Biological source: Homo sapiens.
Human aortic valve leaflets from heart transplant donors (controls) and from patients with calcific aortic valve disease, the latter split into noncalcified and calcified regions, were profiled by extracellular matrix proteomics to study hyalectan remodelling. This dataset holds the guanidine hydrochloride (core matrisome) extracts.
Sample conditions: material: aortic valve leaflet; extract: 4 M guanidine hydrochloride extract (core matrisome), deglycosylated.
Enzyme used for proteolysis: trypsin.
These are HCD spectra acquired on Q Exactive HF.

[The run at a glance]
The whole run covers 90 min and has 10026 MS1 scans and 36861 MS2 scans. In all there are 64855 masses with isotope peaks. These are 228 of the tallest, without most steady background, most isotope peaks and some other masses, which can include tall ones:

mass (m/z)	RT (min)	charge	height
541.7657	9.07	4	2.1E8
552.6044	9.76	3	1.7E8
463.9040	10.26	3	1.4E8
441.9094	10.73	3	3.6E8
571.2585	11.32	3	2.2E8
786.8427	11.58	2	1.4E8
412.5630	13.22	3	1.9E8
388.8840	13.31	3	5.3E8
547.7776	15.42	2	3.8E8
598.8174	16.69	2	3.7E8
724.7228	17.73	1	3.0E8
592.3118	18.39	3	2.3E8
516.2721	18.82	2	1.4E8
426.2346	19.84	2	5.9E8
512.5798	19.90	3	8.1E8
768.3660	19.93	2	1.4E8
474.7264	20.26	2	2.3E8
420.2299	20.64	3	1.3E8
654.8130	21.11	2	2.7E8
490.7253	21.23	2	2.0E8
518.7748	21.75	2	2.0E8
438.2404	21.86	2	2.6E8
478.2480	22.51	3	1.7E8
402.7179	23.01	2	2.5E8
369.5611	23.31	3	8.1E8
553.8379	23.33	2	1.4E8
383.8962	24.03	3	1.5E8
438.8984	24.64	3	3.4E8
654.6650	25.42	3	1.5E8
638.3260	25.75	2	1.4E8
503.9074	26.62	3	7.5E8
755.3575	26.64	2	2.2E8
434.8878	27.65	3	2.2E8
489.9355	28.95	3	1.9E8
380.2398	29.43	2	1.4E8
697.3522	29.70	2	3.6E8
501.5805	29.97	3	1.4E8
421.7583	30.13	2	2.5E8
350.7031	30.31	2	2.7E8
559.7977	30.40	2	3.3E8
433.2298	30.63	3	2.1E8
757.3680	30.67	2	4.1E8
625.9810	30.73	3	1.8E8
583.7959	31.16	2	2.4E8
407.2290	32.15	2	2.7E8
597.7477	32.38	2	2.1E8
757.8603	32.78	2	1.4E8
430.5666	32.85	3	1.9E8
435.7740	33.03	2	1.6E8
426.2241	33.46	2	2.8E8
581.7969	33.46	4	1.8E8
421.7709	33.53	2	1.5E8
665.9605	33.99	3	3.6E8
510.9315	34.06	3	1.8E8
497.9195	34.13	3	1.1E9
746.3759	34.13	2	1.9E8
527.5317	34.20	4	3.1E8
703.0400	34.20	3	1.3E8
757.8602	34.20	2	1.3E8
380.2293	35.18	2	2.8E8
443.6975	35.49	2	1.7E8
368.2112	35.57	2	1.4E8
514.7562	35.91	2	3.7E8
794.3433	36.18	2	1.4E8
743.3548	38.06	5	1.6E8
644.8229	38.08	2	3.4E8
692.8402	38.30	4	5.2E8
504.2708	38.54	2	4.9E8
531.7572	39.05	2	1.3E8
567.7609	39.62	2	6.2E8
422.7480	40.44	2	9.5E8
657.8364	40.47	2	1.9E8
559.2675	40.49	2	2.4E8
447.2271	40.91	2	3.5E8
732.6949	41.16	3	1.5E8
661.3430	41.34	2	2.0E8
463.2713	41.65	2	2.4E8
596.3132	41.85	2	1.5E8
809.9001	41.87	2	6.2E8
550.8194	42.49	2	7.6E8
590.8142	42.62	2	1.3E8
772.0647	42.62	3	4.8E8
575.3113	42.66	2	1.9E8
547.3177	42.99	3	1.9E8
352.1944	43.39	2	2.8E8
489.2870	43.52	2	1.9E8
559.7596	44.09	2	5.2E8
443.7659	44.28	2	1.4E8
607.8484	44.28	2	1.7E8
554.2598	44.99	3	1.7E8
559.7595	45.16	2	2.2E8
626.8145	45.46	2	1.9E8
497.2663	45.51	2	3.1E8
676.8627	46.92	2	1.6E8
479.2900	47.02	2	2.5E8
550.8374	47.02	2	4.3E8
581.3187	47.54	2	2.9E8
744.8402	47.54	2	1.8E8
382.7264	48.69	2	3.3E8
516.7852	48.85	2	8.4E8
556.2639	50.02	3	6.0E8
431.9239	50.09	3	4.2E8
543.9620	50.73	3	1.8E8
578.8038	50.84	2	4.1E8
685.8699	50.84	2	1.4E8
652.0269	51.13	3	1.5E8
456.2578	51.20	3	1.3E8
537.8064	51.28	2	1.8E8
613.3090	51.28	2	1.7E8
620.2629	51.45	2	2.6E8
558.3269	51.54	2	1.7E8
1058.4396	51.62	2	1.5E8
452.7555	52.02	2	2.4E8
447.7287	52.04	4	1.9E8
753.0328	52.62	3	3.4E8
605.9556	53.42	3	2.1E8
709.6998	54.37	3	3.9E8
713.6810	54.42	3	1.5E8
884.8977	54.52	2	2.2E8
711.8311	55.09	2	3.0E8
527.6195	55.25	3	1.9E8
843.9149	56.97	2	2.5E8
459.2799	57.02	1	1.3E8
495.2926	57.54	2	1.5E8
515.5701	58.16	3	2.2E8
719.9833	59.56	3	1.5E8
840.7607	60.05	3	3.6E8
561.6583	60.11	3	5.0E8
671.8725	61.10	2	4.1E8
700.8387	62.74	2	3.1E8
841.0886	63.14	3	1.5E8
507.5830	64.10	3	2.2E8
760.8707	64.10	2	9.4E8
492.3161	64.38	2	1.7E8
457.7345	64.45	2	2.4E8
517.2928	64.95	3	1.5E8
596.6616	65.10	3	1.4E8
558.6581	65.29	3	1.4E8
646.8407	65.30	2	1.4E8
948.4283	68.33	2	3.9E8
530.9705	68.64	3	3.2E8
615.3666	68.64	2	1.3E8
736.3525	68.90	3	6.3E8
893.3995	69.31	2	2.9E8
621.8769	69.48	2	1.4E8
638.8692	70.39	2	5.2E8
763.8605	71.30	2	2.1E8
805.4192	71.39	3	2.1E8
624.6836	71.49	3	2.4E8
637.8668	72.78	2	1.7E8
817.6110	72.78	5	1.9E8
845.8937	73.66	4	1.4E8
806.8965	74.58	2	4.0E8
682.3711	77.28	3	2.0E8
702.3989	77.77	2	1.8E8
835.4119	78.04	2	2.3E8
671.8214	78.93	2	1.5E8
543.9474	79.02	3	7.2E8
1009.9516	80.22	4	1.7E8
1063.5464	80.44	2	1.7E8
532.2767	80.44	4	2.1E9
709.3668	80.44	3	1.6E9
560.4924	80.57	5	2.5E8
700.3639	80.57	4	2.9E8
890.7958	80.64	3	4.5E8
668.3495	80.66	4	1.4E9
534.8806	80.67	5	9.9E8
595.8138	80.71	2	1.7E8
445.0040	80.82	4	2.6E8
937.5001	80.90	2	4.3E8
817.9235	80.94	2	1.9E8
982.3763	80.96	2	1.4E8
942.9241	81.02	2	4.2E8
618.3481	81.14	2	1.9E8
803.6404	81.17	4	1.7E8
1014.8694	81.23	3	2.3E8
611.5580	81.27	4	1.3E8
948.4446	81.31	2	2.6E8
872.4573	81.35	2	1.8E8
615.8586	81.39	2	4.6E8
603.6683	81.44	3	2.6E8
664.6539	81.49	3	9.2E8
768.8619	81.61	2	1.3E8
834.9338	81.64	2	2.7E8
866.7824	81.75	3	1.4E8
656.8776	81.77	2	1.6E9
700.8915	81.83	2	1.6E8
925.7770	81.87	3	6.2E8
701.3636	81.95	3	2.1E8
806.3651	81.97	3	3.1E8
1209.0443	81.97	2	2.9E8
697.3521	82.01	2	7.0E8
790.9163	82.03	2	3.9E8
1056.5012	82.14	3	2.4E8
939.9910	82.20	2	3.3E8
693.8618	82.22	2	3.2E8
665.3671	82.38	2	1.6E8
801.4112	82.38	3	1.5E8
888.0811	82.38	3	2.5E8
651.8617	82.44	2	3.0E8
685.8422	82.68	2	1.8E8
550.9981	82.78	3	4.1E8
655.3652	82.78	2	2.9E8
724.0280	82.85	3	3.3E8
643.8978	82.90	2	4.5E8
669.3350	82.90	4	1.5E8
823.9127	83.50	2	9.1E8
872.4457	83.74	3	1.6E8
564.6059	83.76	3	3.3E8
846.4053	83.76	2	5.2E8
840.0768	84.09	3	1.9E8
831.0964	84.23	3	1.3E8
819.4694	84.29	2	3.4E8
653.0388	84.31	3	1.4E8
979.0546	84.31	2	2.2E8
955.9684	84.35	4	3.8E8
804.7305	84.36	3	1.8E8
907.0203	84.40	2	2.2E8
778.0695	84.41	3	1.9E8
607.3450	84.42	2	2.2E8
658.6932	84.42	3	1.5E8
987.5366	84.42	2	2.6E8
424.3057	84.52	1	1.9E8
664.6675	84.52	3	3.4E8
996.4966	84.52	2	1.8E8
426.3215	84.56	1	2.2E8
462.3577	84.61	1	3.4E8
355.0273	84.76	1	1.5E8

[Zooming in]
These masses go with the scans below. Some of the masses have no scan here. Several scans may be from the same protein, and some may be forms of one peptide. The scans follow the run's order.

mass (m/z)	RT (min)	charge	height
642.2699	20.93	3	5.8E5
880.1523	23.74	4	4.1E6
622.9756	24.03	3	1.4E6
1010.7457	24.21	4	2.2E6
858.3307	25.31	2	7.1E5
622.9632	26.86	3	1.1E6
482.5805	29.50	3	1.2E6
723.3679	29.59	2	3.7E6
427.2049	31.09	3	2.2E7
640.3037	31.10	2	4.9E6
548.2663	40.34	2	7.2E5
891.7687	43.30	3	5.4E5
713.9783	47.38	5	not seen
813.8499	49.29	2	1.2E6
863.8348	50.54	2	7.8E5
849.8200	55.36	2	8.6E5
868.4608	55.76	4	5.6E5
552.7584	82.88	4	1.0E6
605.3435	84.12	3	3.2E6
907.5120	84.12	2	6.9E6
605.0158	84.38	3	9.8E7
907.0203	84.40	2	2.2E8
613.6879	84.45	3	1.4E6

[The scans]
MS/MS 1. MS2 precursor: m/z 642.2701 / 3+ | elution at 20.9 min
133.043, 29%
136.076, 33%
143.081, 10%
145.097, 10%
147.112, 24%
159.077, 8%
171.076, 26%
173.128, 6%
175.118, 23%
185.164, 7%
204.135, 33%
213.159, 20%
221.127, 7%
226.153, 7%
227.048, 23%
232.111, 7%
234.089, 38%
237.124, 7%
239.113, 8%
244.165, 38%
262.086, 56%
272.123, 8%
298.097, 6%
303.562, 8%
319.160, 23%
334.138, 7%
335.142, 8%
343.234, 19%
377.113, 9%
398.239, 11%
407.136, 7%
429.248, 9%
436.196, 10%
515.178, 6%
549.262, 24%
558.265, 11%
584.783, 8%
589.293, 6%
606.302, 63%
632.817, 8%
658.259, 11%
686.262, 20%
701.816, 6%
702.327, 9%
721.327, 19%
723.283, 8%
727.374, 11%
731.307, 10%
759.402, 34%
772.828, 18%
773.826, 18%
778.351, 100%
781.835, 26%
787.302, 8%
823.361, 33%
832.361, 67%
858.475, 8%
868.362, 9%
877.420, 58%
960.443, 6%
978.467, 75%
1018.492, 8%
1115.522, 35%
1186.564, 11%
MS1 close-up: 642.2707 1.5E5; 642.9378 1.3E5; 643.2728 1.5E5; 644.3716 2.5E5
Annotated peaks: imm. C(cam) 133.043; y1 175.118; a2 234.089; int HT 239.113; b2 262.086; int VGD 272.123; a3 335.142; int TC[+57.0215]D 377.113; y3 436.196; y10-H2O++ 549.262; y10++ 558.265; y11-H2O++ 584.783; y5 606.302; y13++ 701.816; y6 721.327; y14-H2O++ 772.828; y7 778.351; y14++ 781.835; y15-H2O++ 823.361; y15++ 832.361; y8 877.420; y9 978.467; y10 1115.522; y11 1186.564
Top hit: TC[+57.0215]TC[+57.0215]DTAHTVGDGLTC[+57.0215]R - 99%
From: Stabilin-1 (STAB1, Q9NY15)

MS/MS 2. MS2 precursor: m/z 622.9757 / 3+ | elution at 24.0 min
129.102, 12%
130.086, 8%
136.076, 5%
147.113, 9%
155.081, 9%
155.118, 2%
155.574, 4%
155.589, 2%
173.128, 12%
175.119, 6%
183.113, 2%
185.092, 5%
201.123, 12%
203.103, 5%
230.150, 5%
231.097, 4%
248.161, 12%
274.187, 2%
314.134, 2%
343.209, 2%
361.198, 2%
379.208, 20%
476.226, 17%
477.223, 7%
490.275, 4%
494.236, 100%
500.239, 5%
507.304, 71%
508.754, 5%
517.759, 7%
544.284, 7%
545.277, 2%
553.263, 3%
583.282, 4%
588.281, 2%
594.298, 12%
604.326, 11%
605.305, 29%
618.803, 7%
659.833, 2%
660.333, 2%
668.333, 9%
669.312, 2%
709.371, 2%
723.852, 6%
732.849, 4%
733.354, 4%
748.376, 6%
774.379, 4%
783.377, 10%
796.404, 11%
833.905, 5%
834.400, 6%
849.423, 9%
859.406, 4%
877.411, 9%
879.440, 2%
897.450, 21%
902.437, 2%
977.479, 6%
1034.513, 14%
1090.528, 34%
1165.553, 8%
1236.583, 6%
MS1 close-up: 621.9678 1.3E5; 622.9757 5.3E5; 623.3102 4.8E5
Annotated peaks: y1-H2O 129.102; y1-NH3 130.086; y1 147.113; a2 173.128; b2-H2O 183.113; b2 201.123; y2-H2O 230.150; y2 248.161; y10-H2O++ 508.754; y10++ 517.759; y11++ 583.282; y12++ 618.803; y13++ 668.333; y7 709.371; y14-H2O++ 723.852; y14++ 732.849; y14++ 13C 733.354; y15-H2O++ 774.379; y15++ 783.377; y8 796.404; y16++ 833.905; y16++ 13C 834.400; y17++ 877.411; y9-H2O 879.440; y9 897.450; y10 1034.513; y11 1165.553; y12 1236.583
Top hit: LSTTEVAMHTSTSSSVTK - 99%
From: Glycophorin-A (GYPA, P02724) (or a close relative)

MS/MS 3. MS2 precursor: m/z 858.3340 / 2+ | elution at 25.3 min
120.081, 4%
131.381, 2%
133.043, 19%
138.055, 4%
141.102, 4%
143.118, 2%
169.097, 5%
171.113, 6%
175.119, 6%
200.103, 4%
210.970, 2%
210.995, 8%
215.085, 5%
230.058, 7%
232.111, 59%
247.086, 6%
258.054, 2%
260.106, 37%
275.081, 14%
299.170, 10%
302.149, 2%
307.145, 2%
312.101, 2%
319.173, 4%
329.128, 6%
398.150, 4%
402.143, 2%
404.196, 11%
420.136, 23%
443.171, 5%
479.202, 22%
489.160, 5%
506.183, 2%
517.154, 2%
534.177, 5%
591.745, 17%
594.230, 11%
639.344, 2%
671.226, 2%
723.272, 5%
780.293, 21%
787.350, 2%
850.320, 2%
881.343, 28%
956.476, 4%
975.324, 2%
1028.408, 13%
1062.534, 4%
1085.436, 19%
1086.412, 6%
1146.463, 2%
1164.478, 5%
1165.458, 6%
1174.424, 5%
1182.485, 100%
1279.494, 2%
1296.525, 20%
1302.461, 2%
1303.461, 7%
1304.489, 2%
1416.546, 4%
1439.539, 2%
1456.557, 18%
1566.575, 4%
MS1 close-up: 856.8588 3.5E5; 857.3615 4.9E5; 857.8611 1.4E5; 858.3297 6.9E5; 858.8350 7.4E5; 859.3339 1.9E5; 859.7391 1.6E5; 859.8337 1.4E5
Annotated peaks: imm. F 120.081; a1 133.043; y1 175.119; a2 232.111; int C[+57.0215]N-CO 247.086; b2 260.106; int C[+57.0215]N 275.081; y3-NH3 302.149; y3 319.173; b3 420.136; y4 479.202; a4 506.183; b4-NH3 517.154; b4 534.177; y11++ 591.745; y5 594.230; b6-NH3 671.226; y6 723.272; y7 780.293; y8 881.343; y9 1028.408; y10 1085.436; y11-H2O 1164.478; y11-NH3 1165.458; y11 1182.485; y12-NH3 1279.494; y12 1296.525; y13-NH3 1439.539; y13 1456.557
Top hit: C[+57.0215]VC[+57.0215]NPGFTGEDC[+57.0215]GSR - 99%
From: Tenascin-X (TNXB, P22105)

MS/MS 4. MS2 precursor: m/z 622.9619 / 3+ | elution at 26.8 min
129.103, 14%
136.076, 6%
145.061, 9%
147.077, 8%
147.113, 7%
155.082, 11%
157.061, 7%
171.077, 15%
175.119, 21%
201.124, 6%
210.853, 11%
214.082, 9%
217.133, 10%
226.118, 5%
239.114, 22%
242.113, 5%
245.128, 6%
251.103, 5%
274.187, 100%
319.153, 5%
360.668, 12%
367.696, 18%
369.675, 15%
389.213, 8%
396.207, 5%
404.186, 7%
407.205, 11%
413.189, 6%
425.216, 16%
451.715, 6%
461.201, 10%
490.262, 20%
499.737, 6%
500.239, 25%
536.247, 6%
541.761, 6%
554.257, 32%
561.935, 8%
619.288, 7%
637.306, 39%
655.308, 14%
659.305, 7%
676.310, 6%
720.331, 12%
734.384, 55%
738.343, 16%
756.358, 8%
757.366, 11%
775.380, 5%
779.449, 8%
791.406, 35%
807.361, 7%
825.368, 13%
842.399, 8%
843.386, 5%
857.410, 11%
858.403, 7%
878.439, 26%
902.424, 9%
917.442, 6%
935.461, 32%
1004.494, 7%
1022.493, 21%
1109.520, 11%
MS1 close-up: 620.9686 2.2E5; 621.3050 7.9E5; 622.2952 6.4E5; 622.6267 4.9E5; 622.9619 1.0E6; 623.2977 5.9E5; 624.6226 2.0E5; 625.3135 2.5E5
Annotated peaks: y1 175.119; b8-H2O 619.288; b8 637.306; b9-H2O 720.331; b9 738.343; y16++ 775.380; y11-NH3 1109.520
Top hit: GEAGPAGPTGPAGEC[+57.0215]SVPPR picked at isotope +3 - 40%; else TSKYLTDSEYTEGSTGK - 10%; else other - 50%
The fragments do not clearly separate these candidates.
From: Complement C1q tumor necrosis factor-related protein 5 (C1QTNF5, Q9BXJ0), if the peptide is right

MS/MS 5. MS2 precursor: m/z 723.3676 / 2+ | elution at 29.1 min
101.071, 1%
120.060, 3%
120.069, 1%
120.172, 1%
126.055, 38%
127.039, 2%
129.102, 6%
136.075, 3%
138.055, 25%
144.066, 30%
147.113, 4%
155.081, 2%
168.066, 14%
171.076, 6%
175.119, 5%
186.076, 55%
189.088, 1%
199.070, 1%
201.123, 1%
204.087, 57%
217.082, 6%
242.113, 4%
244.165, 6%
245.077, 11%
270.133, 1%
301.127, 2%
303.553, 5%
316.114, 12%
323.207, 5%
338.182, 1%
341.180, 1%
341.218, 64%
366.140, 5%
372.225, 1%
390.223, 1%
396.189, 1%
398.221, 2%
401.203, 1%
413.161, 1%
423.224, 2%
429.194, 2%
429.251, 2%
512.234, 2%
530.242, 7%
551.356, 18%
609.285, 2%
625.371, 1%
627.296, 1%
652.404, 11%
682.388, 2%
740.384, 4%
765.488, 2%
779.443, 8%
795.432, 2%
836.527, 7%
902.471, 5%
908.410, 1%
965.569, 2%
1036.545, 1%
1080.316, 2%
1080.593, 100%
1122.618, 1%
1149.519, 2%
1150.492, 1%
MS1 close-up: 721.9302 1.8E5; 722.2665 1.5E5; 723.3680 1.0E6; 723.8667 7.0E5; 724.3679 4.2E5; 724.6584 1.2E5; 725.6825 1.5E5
Annotated peaks: y1-H2O 129.102; HexNAc fragment 138.055; HexNAc fragment 144.066; y1 147.113; HexNAc-2H2O 168.066; HexNAc-H2O 186.076; HexNAc 204.087; a2 217.082; y2 244.165; b2 245.077; b3 316.114; y3-H2O 323.207; y3 341.218; HexHexNAc 366.140; a4 401.203; b4 429.194; b5-H2O 512.234; b5 530.242; y5 551.356; b6-H2O 609.285; b6 627.296; y6 652.404; b7 740.384; y7 765.488; y8 836.527; y9 965.569; Y0 1080.593
Top hit: DEAIT[+365.1322]PLPPK - 90%
From: Mimecan (OGN, P20774)

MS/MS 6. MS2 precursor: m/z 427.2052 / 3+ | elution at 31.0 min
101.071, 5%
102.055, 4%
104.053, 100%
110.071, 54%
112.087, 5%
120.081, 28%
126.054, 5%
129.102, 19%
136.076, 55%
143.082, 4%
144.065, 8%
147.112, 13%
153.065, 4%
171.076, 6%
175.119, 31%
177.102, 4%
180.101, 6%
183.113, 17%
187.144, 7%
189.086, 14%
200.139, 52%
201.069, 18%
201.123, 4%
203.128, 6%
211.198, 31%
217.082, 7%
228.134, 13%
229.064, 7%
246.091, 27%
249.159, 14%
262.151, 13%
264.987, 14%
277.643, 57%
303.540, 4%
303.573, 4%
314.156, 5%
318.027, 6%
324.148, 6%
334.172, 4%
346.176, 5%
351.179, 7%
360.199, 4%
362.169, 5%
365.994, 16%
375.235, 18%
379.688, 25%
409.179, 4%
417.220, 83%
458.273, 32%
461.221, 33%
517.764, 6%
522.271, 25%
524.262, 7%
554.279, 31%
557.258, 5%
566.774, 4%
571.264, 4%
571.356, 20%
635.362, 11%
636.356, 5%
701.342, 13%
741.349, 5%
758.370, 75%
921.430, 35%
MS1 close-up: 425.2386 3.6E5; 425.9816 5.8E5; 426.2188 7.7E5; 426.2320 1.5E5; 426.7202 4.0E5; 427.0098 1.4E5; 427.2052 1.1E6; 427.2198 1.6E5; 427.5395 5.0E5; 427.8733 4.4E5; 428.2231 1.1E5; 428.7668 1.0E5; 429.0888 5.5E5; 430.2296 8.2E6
Annotated peaks: imm. Q 101.071; imm. M 104.053; imm. H 110.071; imm. R-NH3 112.087; imm. F 120.081; imm. Y 136.076; y1 175.119; int NL-CO 200.139; int NL 228.134; b2-NH3 229.064; b2 246.091; y5++ 277.643; y6++ 351.179; y3 360.199; y7++ 379.688; y4 417.220; y8++ 461.221; y9++ 517.764; y5 554.279; y6 701.342; y7-NH3 741.349; y7 758.370; y8 921.430
Top hit: MNLYGFHGGQR - 99%
From: Tenascin-X (TNXB, P22105)

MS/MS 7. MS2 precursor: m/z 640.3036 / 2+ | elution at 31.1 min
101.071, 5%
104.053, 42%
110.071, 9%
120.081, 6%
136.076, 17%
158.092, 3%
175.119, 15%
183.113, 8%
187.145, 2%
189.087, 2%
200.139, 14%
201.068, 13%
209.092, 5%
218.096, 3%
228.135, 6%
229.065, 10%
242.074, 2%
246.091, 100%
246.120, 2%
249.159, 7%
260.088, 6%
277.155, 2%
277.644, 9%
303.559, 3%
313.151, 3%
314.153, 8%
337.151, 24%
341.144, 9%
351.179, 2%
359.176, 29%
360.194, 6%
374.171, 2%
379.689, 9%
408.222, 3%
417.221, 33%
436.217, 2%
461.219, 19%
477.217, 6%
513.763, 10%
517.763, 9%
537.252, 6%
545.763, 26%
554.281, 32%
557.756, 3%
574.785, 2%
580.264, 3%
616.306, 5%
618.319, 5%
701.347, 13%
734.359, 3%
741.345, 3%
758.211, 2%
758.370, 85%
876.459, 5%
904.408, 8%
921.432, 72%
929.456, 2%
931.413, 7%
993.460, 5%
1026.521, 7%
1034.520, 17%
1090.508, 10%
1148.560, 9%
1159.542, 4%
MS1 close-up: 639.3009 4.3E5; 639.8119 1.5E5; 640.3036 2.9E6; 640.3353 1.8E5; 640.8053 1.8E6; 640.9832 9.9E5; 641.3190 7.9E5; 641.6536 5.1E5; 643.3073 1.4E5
The same neutral mass as scan 6, in a different charge state and at about the same time. The peaks in common include scan 6's y5++, y6, y6++, y7, y7++, y8, y8++ and y9++.
Annotated peaks: imm. Q 101.071; imm. M 104.053; imm. H 110.071; imm. F 120.081; imm. Y 136.076; y1-NH3 158.092; y1 175.119; int NL-CO 200.139; a2 218.096; int NL 228.135; b2-NH3 229.065; b2 246.091; int LY-CO 249.159; int LY 277.155; y5++ 277.644; y6++ 351.179; b3 359.176; y7++ 379.689; y4 417.221; y8++ 461.219; y9++ 517.763; y5-NH3 537.252; y5 554.281; y10++ 574.785; y6 701.347; y7-NH3 741.345; y7 758.370; y8-NH3 904.408; y8 921.432; y9 1034.520; y10 1148.560
Top hit: MNLYGFHGGQR - 99%
From: Tenascin-X (TNXB, P22105)

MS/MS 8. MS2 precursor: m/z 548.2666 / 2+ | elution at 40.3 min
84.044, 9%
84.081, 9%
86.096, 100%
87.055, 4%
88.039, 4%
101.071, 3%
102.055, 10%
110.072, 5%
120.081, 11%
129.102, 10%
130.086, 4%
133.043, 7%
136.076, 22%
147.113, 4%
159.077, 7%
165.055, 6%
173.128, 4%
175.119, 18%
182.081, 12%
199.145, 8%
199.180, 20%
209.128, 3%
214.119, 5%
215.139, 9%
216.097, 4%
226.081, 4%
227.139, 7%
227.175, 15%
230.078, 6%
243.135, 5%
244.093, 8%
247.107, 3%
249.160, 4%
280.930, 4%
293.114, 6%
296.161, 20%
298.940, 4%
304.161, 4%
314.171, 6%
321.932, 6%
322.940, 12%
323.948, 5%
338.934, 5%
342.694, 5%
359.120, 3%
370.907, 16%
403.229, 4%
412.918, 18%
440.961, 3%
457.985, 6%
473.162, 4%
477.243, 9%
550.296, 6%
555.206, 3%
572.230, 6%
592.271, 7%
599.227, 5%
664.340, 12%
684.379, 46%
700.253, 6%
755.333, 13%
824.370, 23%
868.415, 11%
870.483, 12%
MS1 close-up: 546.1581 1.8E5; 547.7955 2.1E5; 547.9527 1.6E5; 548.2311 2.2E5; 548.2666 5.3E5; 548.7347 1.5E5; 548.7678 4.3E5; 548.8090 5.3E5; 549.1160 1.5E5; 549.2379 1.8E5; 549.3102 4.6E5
Annotated peaks: imm. E-H2O 84.044; imm. L/I 86.096; imm. N 87.055; imm. E 102.055; imm. F 120.081; imm. C(cam) 133.043; b2 159.077; y1 175.119; y2 304.161; y3 403.229; y4 550.296; y5 664.340; y6 824.370
Top hit: TGLC[+57.0215]NFVER - 98%
From: Metalloproteinase inhibitor 3 (TIMP3, P35625)

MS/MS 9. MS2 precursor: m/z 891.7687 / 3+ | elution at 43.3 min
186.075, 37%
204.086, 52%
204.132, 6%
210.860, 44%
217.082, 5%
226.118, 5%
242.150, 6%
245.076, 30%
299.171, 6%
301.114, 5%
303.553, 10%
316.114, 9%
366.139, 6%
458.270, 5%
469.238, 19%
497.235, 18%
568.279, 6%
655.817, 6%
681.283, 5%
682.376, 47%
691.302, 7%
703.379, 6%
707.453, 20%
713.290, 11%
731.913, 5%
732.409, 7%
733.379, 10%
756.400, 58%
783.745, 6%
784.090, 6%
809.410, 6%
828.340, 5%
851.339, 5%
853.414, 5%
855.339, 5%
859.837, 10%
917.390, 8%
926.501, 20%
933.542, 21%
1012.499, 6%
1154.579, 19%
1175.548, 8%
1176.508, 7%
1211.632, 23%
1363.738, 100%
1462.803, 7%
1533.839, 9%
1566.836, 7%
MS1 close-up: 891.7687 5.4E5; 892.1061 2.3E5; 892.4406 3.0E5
Annotated peaks: no assignments
Top hit: no confident match

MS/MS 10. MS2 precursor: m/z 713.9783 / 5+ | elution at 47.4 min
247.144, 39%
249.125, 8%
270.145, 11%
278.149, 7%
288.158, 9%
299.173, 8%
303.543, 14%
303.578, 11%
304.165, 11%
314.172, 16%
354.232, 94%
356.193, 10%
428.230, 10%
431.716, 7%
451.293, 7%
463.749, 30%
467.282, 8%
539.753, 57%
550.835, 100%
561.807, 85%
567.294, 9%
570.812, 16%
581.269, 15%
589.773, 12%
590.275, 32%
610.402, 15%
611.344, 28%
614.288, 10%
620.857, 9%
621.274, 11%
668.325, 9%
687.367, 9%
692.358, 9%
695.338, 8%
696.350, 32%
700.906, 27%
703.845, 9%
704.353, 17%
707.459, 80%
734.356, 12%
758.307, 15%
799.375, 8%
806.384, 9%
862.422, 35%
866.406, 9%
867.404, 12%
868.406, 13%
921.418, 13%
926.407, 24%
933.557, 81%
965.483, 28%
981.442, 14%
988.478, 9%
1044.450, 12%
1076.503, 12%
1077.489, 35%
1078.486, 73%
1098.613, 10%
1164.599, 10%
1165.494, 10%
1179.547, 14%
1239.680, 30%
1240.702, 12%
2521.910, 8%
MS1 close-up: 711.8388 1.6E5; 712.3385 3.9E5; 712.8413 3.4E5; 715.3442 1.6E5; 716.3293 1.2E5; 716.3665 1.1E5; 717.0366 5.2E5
Annotated peaks: int PTA 270.145; b6++ 314.172; y6++ 354.232; b8++ 428.230; b9++ 463.749; y8++ 467.282; b11-H2O++ 561.807; b11++ 570.812; y5 610.402; b12-H2O++ 611.344; y13++ 700.906; y6 707.459; b16++ 862.422; y8 933.557; b12 1239.680
Top hit: HVGPVHVEALTVPEEEKPSEPPTATPEPPIKPR picked at isotope +1 - 90%
From: Tenascin-X (TNXB, P22105)

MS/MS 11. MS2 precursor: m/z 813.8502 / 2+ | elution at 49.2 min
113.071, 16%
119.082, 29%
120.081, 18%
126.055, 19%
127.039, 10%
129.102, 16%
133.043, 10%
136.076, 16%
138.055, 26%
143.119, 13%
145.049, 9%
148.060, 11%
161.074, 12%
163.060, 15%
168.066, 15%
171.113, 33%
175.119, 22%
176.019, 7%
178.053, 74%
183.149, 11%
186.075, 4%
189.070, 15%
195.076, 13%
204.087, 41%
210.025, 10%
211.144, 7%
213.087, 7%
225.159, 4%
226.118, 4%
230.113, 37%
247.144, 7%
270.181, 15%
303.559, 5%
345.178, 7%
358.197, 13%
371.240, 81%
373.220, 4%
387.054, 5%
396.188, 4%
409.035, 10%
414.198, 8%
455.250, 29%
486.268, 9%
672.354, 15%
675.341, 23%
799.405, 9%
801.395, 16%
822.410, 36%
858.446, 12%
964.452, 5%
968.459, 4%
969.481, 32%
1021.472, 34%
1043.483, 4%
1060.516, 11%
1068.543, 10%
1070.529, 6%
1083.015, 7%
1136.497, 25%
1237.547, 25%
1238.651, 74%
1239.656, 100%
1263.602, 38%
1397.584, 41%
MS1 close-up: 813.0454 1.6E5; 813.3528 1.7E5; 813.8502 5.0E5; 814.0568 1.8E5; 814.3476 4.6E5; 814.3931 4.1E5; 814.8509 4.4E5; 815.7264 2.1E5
Annotated peaks: imm. C(cam) 133.043; imm. Y 136.076; y1 175.119; b2-NH3 213.087; b2 230.113; y3 371.240; y4 486.268; y6 801.395; y7 964.452; y8 1021.472; y9 1136.497; y10 1237.547; y11 1397.584
Top hit: TQC[+57.0215]TDGYEWDPVR - 99%
From: EGF-containing fibulin-like extracellular matrix protein 1 (EFEMP1, Q12805)

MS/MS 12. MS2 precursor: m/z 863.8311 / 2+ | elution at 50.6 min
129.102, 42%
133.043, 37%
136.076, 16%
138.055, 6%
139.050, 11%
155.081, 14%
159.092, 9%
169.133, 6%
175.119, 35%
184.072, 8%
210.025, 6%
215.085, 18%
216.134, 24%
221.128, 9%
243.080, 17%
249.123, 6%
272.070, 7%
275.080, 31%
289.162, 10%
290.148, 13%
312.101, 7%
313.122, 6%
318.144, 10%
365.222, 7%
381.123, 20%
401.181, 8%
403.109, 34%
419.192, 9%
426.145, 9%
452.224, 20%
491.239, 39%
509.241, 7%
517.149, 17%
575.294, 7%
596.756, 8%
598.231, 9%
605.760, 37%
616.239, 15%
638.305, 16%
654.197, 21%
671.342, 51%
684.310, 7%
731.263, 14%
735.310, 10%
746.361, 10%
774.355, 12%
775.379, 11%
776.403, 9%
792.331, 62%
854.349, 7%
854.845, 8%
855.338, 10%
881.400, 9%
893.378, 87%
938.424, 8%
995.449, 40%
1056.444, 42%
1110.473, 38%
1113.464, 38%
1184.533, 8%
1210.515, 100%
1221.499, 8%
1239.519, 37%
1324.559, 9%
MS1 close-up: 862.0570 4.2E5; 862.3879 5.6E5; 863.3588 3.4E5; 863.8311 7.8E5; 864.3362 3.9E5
Annotated peaks: imm. C(cam) 133.043; imm. Y 136.076; int PG 155.081; y1 175.119; a2 215.085; b2 243.080; int C[+57.0215]N 275.080; int PGY 318.144; b3 403.109; int PGYT 419.192; y4 491.239; b4 517.149; y11-H2O++ 596.756; y11++ 605.760; b6-NH3 654.197; y6 735.310; y7 792.331; y8 893.378; y9 1056.444; y10 1113.464; y11 1210.515; y12 1324.559
Top hit: C[+39.9949]VC[+57.0215]NPGYTGEDC[+57.0215]GVR - 75%; else other - 25%
From: Tenascin-X (TNXB, P22105), if the peptide is right

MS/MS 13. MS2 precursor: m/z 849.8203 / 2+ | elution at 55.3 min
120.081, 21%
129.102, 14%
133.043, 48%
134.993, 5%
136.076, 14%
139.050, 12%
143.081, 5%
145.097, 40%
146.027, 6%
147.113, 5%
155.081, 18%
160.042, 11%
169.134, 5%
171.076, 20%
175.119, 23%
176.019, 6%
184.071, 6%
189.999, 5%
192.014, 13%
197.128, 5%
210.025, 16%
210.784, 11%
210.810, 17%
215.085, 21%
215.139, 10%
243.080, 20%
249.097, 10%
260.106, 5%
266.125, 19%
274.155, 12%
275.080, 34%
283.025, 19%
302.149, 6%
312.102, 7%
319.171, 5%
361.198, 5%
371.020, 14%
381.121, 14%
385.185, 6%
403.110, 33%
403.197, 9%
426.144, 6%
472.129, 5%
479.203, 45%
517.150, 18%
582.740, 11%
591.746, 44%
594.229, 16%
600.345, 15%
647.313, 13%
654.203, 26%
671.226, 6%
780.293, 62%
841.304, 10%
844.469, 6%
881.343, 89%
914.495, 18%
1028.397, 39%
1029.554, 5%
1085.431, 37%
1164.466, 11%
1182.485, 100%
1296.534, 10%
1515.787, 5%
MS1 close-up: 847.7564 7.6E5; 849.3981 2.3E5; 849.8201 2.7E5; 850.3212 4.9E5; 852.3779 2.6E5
Relative to scan 3, this peptide measures about 17.03 Da lighter. The peaks in common include scan 3's y4, y5, y7, y8, y10, y11, y11++ and y12. Moved by the same mass: that scan's b2 to 243.080, b3 to 403.110, b4 to 517.150.
Annotated peaks: imm. F 120.081; imm. C(cam) 133.043; int PG 155.081; y1 175.119; a2 215.085; b2 243.080; int VC[+57.0215] 260.106; int C[+57.0215]N 275.080; y3-NH3 302.149; y3 319.171; b3 403.110; int PGFT 403.197; y4 479.203; b4 517.150; y11-H2O++ 582.740; y11++ 591.746; y5 594.229; b6-NH3 654.203; b6 671.226; y7 780.293; parent-NH3++ 841.304; y8 881.343; y10 1085.431; y11-H2O 1164.466; y11 1182.485; y12 1296.534
Top hit: C[+39.9949]VC[+57.0215]NPGFTGEDC[+57.0215]GSR - 75%; else other - 25%
From: Tenascin-X (TNXB, P22105), if the peptide is right

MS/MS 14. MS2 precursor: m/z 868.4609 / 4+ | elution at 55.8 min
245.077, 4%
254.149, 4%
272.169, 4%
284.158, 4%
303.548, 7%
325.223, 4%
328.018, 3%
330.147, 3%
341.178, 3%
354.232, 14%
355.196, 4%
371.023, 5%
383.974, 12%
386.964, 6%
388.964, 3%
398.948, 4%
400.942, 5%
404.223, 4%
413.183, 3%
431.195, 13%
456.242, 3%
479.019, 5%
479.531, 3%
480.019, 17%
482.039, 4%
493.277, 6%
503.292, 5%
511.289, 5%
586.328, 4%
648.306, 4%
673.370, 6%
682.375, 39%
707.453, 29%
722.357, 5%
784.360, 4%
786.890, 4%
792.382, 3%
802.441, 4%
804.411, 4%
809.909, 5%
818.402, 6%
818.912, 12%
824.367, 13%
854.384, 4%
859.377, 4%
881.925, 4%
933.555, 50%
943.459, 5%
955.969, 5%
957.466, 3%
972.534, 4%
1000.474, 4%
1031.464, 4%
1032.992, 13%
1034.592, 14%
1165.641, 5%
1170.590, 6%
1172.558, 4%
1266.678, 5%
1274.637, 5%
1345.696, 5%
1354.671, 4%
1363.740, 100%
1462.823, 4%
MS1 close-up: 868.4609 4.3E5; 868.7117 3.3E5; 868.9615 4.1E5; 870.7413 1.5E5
Annotated peaks: int DE 245.077; b3 254.149; y2 272.169; int PVS 284.158; int PTM 330.147; y6++ 354.232; int PVSA 355.196; int PTMT 431.195; b6-H2O 493.277; b6 511.289; y12-H2O++ 673.370; y12++ 682.375; y6 707.453; b17++ 804.411; y8 933.555; y9 1034.592; y10 1165.641; y11 1266.678; y12 1363.740; y13 1462.823
Top hit: VGPVSAVGVTAPKDEAETTQAVPTMTPEPPIKPR - 90%
From: Tenascin-X (TNXB, P22105)

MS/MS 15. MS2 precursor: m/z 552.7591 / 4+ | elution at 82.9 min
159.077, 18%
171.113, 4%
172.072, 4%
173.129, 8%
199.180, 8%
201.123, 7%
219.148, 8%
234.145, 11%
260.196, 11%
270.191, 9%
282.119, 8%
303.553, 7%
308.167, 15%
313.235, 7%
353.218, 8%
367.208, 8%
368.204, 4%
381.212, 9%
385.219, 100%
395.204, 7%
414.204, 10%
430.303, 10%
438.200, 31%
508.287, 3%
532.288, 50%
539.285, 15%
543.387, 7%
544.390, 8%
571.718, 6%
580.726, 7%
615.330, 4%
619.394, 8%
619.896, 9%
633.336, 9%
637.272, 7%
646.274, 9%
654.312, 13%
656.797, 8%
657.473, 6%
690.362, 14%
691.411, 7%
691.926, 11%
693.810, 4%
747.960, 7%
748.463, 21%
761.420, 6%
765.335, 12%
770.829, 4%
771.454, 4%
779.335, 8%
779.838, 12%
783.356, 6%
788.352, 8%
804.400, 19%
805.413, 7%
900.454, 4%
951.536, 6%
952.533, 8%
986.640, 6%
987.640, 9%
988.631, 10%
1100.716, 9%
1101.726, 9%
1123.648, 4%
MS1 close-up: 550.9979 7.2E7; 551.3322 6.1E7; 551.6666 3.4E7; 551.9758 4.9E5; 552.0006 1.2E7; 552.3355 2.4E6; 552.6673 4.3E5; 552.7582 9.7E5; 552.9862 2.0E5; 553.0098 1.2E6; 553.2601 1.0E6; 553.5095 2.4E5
Annotated peaks: int TG 159.077; int GN 172.072; y2 234.145; b2 270.191; b5-H2O++ 308.167; b3-H2O 367.208; y3 381.212; b3 385.219; b4 532.288; y5 539.285; y10-H2O++ 580.726; b5-H2O 615.330; b5 633.336; y11++ 646.274; y6 654.312; b11++ 656.797; b6 690.362; y12-H2O++ 693.810; y7-H2O 765.335; y14-H2O++ 779.335; y14-NH3++ 779.838; y7 783.356; y14++ 788.352; b7 804.400; b8-NH3 900.454
Top hit: RLDFTGNLIEDIEDGTFSK + a calcium ion in place of two protons (+37.947 Da) (site open) - 90%
From: Mimecan (OGN, P20774)

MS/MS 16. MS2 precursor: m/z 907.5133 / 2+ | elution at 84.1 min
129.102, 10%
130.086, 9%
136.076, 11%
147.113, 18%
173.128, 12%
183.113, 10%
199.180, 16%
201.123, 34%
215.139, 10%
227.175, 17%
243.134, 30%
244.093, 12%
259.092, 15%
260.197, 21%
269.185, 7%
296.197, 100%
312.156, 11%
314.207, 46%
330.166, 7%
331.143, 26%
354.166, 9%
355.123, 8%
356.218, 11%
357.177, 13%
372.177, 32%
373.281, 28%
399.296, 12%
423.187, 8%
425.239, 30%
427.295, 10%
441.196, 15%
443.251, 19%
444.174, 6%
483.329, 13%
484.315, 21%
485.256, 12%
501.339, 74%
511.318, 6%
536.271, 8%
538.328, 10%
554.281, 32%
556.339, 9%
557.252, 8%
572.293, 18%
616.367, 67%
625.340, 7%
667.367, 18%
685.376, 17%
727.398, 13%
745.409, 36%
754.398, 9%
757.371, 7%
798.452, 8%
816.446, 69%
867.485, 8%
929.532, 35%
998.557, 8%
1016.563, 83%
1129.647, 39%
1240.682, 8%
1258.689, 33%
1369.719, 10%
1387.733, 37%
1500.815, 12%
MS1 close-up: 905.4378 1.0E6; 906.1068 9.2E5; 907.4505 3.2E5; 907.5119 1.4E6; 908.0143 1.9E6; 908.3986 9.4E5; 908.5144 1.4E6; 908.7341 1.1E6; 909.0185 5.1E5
Annotated peaks: y1-H2O 129.102; y1-NH3 130.086; y1 147.113; a2 173.128; b2-H2O 183.113; int LL-CO 199.180; b2 201.123; int LE-CO 215.139; int LL 227.175; int LE 243.134; int N[+0.9840]Q 244.093; int EE 259.092; y2 260.197; b3-H2O 296.197; int ELS-H2O 312.156; b3 314.207; int ELS 330.166; int LEE-H2O 354.166; int LLE 356.218; int N[+0.9840]QL 357.177; int LEE 372.177; y3 373.281; a4 399.296; b4 427.295; int SLLE 443.251; int AEN[+0.9840]Q 444.174; y4-H2O 483.329; y4-NH3 484.315; y4 501.339; b5-H2O 538.328; b5 556.339; y5 616.367; b6-H2O 667.367; b6 685.376; y6-H2O 727.398; y6 745.409; y7 816.446; b8-H2O 867.485; y8 929.532; y9-H2O 998.557; y9 1016.563; y10 1129.647; y11-H2O 1240.682; y11 1258.689; y12-H2O 1369.719; y12 1387.733; y13 1500.815
Top hit: LSLLEELSLAEN[+0.9840]QLLK - 99%
From: Mimecan (OGN, P20774)

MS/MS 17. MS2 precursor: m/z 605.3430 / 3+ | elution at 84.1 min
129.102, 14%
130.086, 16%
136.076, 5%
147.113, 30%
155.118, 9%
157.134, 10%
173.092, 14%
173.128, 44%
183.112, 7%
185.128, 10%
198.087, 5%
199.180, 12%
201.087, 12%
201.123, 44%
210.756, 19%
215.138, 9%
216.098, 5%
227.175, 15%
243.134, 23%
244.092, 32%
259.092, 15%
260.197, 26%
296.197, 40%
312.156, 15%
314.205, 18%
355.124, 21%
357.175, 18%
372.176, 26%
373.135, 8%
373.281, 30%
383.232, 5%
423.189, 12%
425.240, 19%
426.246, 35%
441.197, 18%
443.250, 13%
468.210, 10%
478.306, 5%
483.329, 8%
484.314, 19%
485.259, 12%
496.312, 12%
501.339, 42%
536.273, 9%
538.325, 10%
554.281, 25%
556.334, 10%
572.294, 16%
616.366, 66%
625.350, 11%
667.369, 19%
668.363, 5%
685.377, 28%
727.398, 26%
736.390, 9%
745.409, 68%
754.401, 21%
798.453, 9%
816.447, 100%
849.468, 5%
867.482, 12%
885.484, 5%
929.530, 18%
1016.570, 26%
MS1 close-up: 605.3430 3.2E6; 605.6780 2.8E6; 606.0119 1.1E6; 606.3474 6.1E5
Same neutral mass as scan 16, at another charge and at about the same time. Shared peaks include scan 16's y2, y3, y4, y5, y6, y7, y8 and y9.
Annotated peaks: y1-H2O 129.102; y1-NH3 130.086; y1 147.113; int LA-CO 157.134; int AE-CO 173.092; a2 173.128; b2-H2O 183.112; int LA 185.128; int LL-CO 199.180; int AE 201.087; b2 201.123; int LE-CO 215.138; int N[+0.9840]Q-CO 216.098; int LL 227.175; int LE 243.134; int N[+0.9840]Q 244.092; int EE 259.092; y2 260.197; b3-H2O 296.197; b3 314.205; int EN[+0.9840]Q-H2O 355.124; int N[+0.9840]QL 357.175; int LEE 372.176; int EN[+0.9840]Q 373.135; y3 373.281; int SLLE 443.250; y4-H2O 483.329; y4-NH3 484.314; int LLEE 485.259; y4 501.339; b5-H2O 538.325; b5 556.334; y5 616.366; b6-H2O 667.369; b6 685.377; y6-H2O 727.398; y6 745.409; y7 816.447; b8-H2O 867.482; b8 885.484; y8 929.530; y9 1016.570
Top hit: LSLLEELSLAEN[+0.9840]QLLK - 98%
From: Mimecan (OGN, P20774)

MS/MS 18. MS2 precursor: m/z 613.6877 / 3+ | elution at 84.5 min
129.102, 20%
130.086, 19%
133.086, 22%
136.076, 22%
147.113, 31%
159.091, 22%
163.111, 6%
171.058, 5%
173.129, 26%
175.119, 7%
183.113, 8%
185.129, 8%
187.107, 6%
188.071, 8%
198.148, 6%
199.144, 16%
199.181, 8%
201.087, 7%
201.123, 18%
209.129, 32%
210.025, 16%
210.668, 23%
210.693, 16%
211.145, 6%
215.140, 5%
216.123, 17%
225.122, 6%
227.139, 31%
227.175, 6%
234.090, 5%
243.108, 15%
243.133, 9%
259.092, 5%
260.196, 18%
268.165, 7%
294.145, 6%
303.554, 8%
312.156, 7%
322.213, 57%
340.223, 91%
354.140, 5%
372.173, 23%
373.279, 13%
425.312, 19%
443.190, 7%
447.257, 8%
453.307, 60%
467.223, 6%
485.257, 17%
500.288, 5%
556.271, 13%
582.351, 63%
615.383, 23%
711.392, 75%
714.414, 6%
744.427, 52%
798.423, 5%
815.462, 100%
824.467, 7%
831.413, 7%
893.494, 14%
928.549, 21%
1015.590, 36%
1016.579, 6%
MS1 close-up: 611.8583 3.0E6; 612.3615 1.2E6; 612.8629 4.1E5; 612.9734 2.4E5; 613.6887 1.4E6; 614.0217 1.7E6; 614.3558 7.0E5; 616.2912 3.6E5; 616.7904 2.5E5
Against scan 16, the neutral mass is about 25.03 Da heavier. Recurring here: that scan's y1, y2 and y3.
Annotated peaks: y1-H2O 129.102; y1-NH3 130.086; y1 147.113; int SL-CO 173.129; int SL-H2O 183.113; int LA 185.129; a2 199.144; int LL-CO 199.181; int AE 201.087; int SL 201.123; b2-H2O 209.129; int LE-CO 215.140; int LE-H2O 225.122; b2 227.139; int LL 227.175; int NQ 243.108; int LE 243.133; int EE 259.092; y2 260.196; b3-H2O 322.213; b3 340.223; y3 373.279; a4 425.312; int AENQ 443.190; b4 453.307; int LLEE 485.257; b5 582.351; y5 615.383; b6 711.392; y6 744.427; y7 815.462; b7 824.467; b8-H2O 893.494; y8 928.549; y9 1015.590
Top hit: [+26.0157]-LSLLEELSLAENQLLK - 90%
From: Mimecan (OGN, P20774)

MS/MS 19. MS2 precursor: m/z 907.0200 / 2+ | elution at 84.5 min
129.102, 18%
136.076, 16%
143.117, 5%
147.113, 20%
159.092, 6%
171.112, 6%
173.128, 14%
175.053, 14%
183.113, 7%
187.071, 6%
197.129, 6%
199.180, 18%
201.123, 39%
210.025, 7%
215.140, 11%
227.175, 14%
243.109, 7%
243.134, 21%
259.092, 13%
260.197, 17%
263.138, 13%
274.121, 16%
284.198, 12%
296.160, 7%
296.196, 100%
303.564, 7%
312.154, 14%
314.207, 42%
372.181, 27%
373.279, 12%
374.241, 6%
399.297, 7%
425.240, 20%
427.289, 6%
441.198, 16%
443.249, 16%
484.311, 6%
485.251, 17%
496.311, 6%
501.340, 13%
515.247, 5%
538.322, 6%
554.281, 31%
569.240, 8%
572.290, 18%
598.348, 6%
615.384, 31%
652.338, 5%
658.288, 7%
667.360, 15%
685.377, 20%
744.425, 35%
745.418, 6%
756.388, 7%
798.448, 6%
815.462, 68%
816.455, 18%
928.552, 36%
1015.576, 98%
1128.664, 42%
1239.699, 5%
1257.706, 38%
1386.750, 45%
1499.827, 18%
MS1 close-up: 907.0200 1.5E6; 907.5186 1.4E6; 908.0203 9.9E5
Against scan 17, this peptide measures about 0.98 Da lighter. Recurring here: scan 17's b2, b3, b6, y1, y2, y3 and y4. Shifted by that mass: scan 17's y5 to 615.384, y6 to 744.425, y7 to 815.462, y8 to 928.552, y9 to 1015.576.
Annotated peaks: y1-H2O 129.102; y1 147.113; a2 173.128; b2-H2O 183.113; int LL-CO 199.180; b2 201.123; int LE-CO 215.140; int LL 227.175; int NQ 243.109; int LE 243.134; int EE 259.092; y2 260.197; b3-H2O 296.196; b3 314.207; y3 373.279; a4 399.297; b4 427.289; int SLLE 443.249; y4-NH3 484.311; y4 501.340; b5-H2O 538.322; y5 615.384; b6-H2O 667.360; b6 685.377; y6 744.425; y7 815.462; y8 928.552; y9 1015.576; y10 1128.664; y11-H2O 1239.699; y11 1257.706; y12 1386.750; y13 1499.827
Top hit: LSLLEELSLAENQLLK - 99%
From: Mimecan (OGN, P20774)

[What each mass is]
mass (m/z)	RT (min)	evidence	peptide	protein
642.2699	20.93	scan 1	TC[+57.0215]TC[+57.0215]DTAHTVGDGLTC[+57.0215]R	STAB1
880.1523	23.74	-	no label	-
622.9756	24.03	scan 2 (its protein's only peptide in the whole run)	LSTTEVAMHTSTSSSVTK	GYPA (or a close relative) (rests on one peptide)
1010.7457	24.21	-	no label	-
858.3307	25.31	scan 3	C[+57.0215]VC[+57.0215]NPGFTGEDC[+57.0215]GSR	TNXB
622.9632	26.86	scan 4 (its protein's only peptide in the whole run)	GEAGPAGPTGPAGEC[+57.0215]SVPPR picked at isotope +3 (only a guess)	C1QTNF5, if the peptide is right (rests on one peptide)
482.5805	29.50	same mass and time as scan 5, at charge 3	DEAIT[+365.1322]PLPPK	OGN
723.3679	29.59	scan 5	DEAIT[+365.1322]PLPPK	OGN
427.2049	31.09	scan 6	MNLYGFHGGQR	TNXB
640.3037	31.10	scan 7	MNLYGFHGGQR	TNXB
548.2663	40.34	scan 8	TGLC[+57.0215]NFVER	TIMP3
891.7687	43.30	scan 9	no label	-
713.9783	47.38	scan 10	HVGPVHVEALTVPEEEKPSEPPTATPEPPIKPR picked at isotope +1	TNXB
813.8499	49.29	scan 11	TQC[+57.0215]TDGYEWDPVR	EFEMP1
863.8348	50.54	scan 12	C[+39.9949]VC[+57.0215]NPGYTGEDC[+57.0215]GVR (uncertain)	TNXB, if the peptide is right
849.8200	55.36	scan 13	C[+39.9949]VC[+57.0215]NPGFTGEDC[+57.0215]GSR (uncertain)	TNXB, if the peptide is right
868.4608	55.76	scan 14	VGPVSAVGVTAPKDEAETTQAVPTMTPEPPIKPR	TNXB
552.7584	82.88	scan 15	RLDFTGNLIEDIEDGTFSK with a calcium ion in place of two protons (+37.947 Da) (unlocalised)	OGN
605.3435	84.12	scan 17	LSLLEELSLAEN[+0.9840]QLLK	OGN
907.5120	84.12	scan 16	LSLLEELSLAEN[+0.9840]QLLK	OGN
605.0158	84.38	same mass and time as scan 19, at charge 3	LSLLEELSLAENQLLK	OGN
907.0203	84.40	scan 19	LSLLEELSLAENQLLK	OGN
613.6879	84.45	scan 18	[+26.0157]-LSLLEELSLAENQLLK	OGN

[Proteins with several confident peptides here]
- Scans 3, 6, 7, 10 and 14: 4 peptides of Tenascin-X (TNXB, P22105). These scans cover residues 512-526, 1957-1989, 2053-2063 and 3029-3062 of its 4244 residues. Scans 12 and 13 may belong here too.
- Scans 5, 15, 16, 17, 18 and 19: 3 peptides of Mimecan (OGN, P20774). These scans cover residues 76-85 and 147-181 of its 298 residues.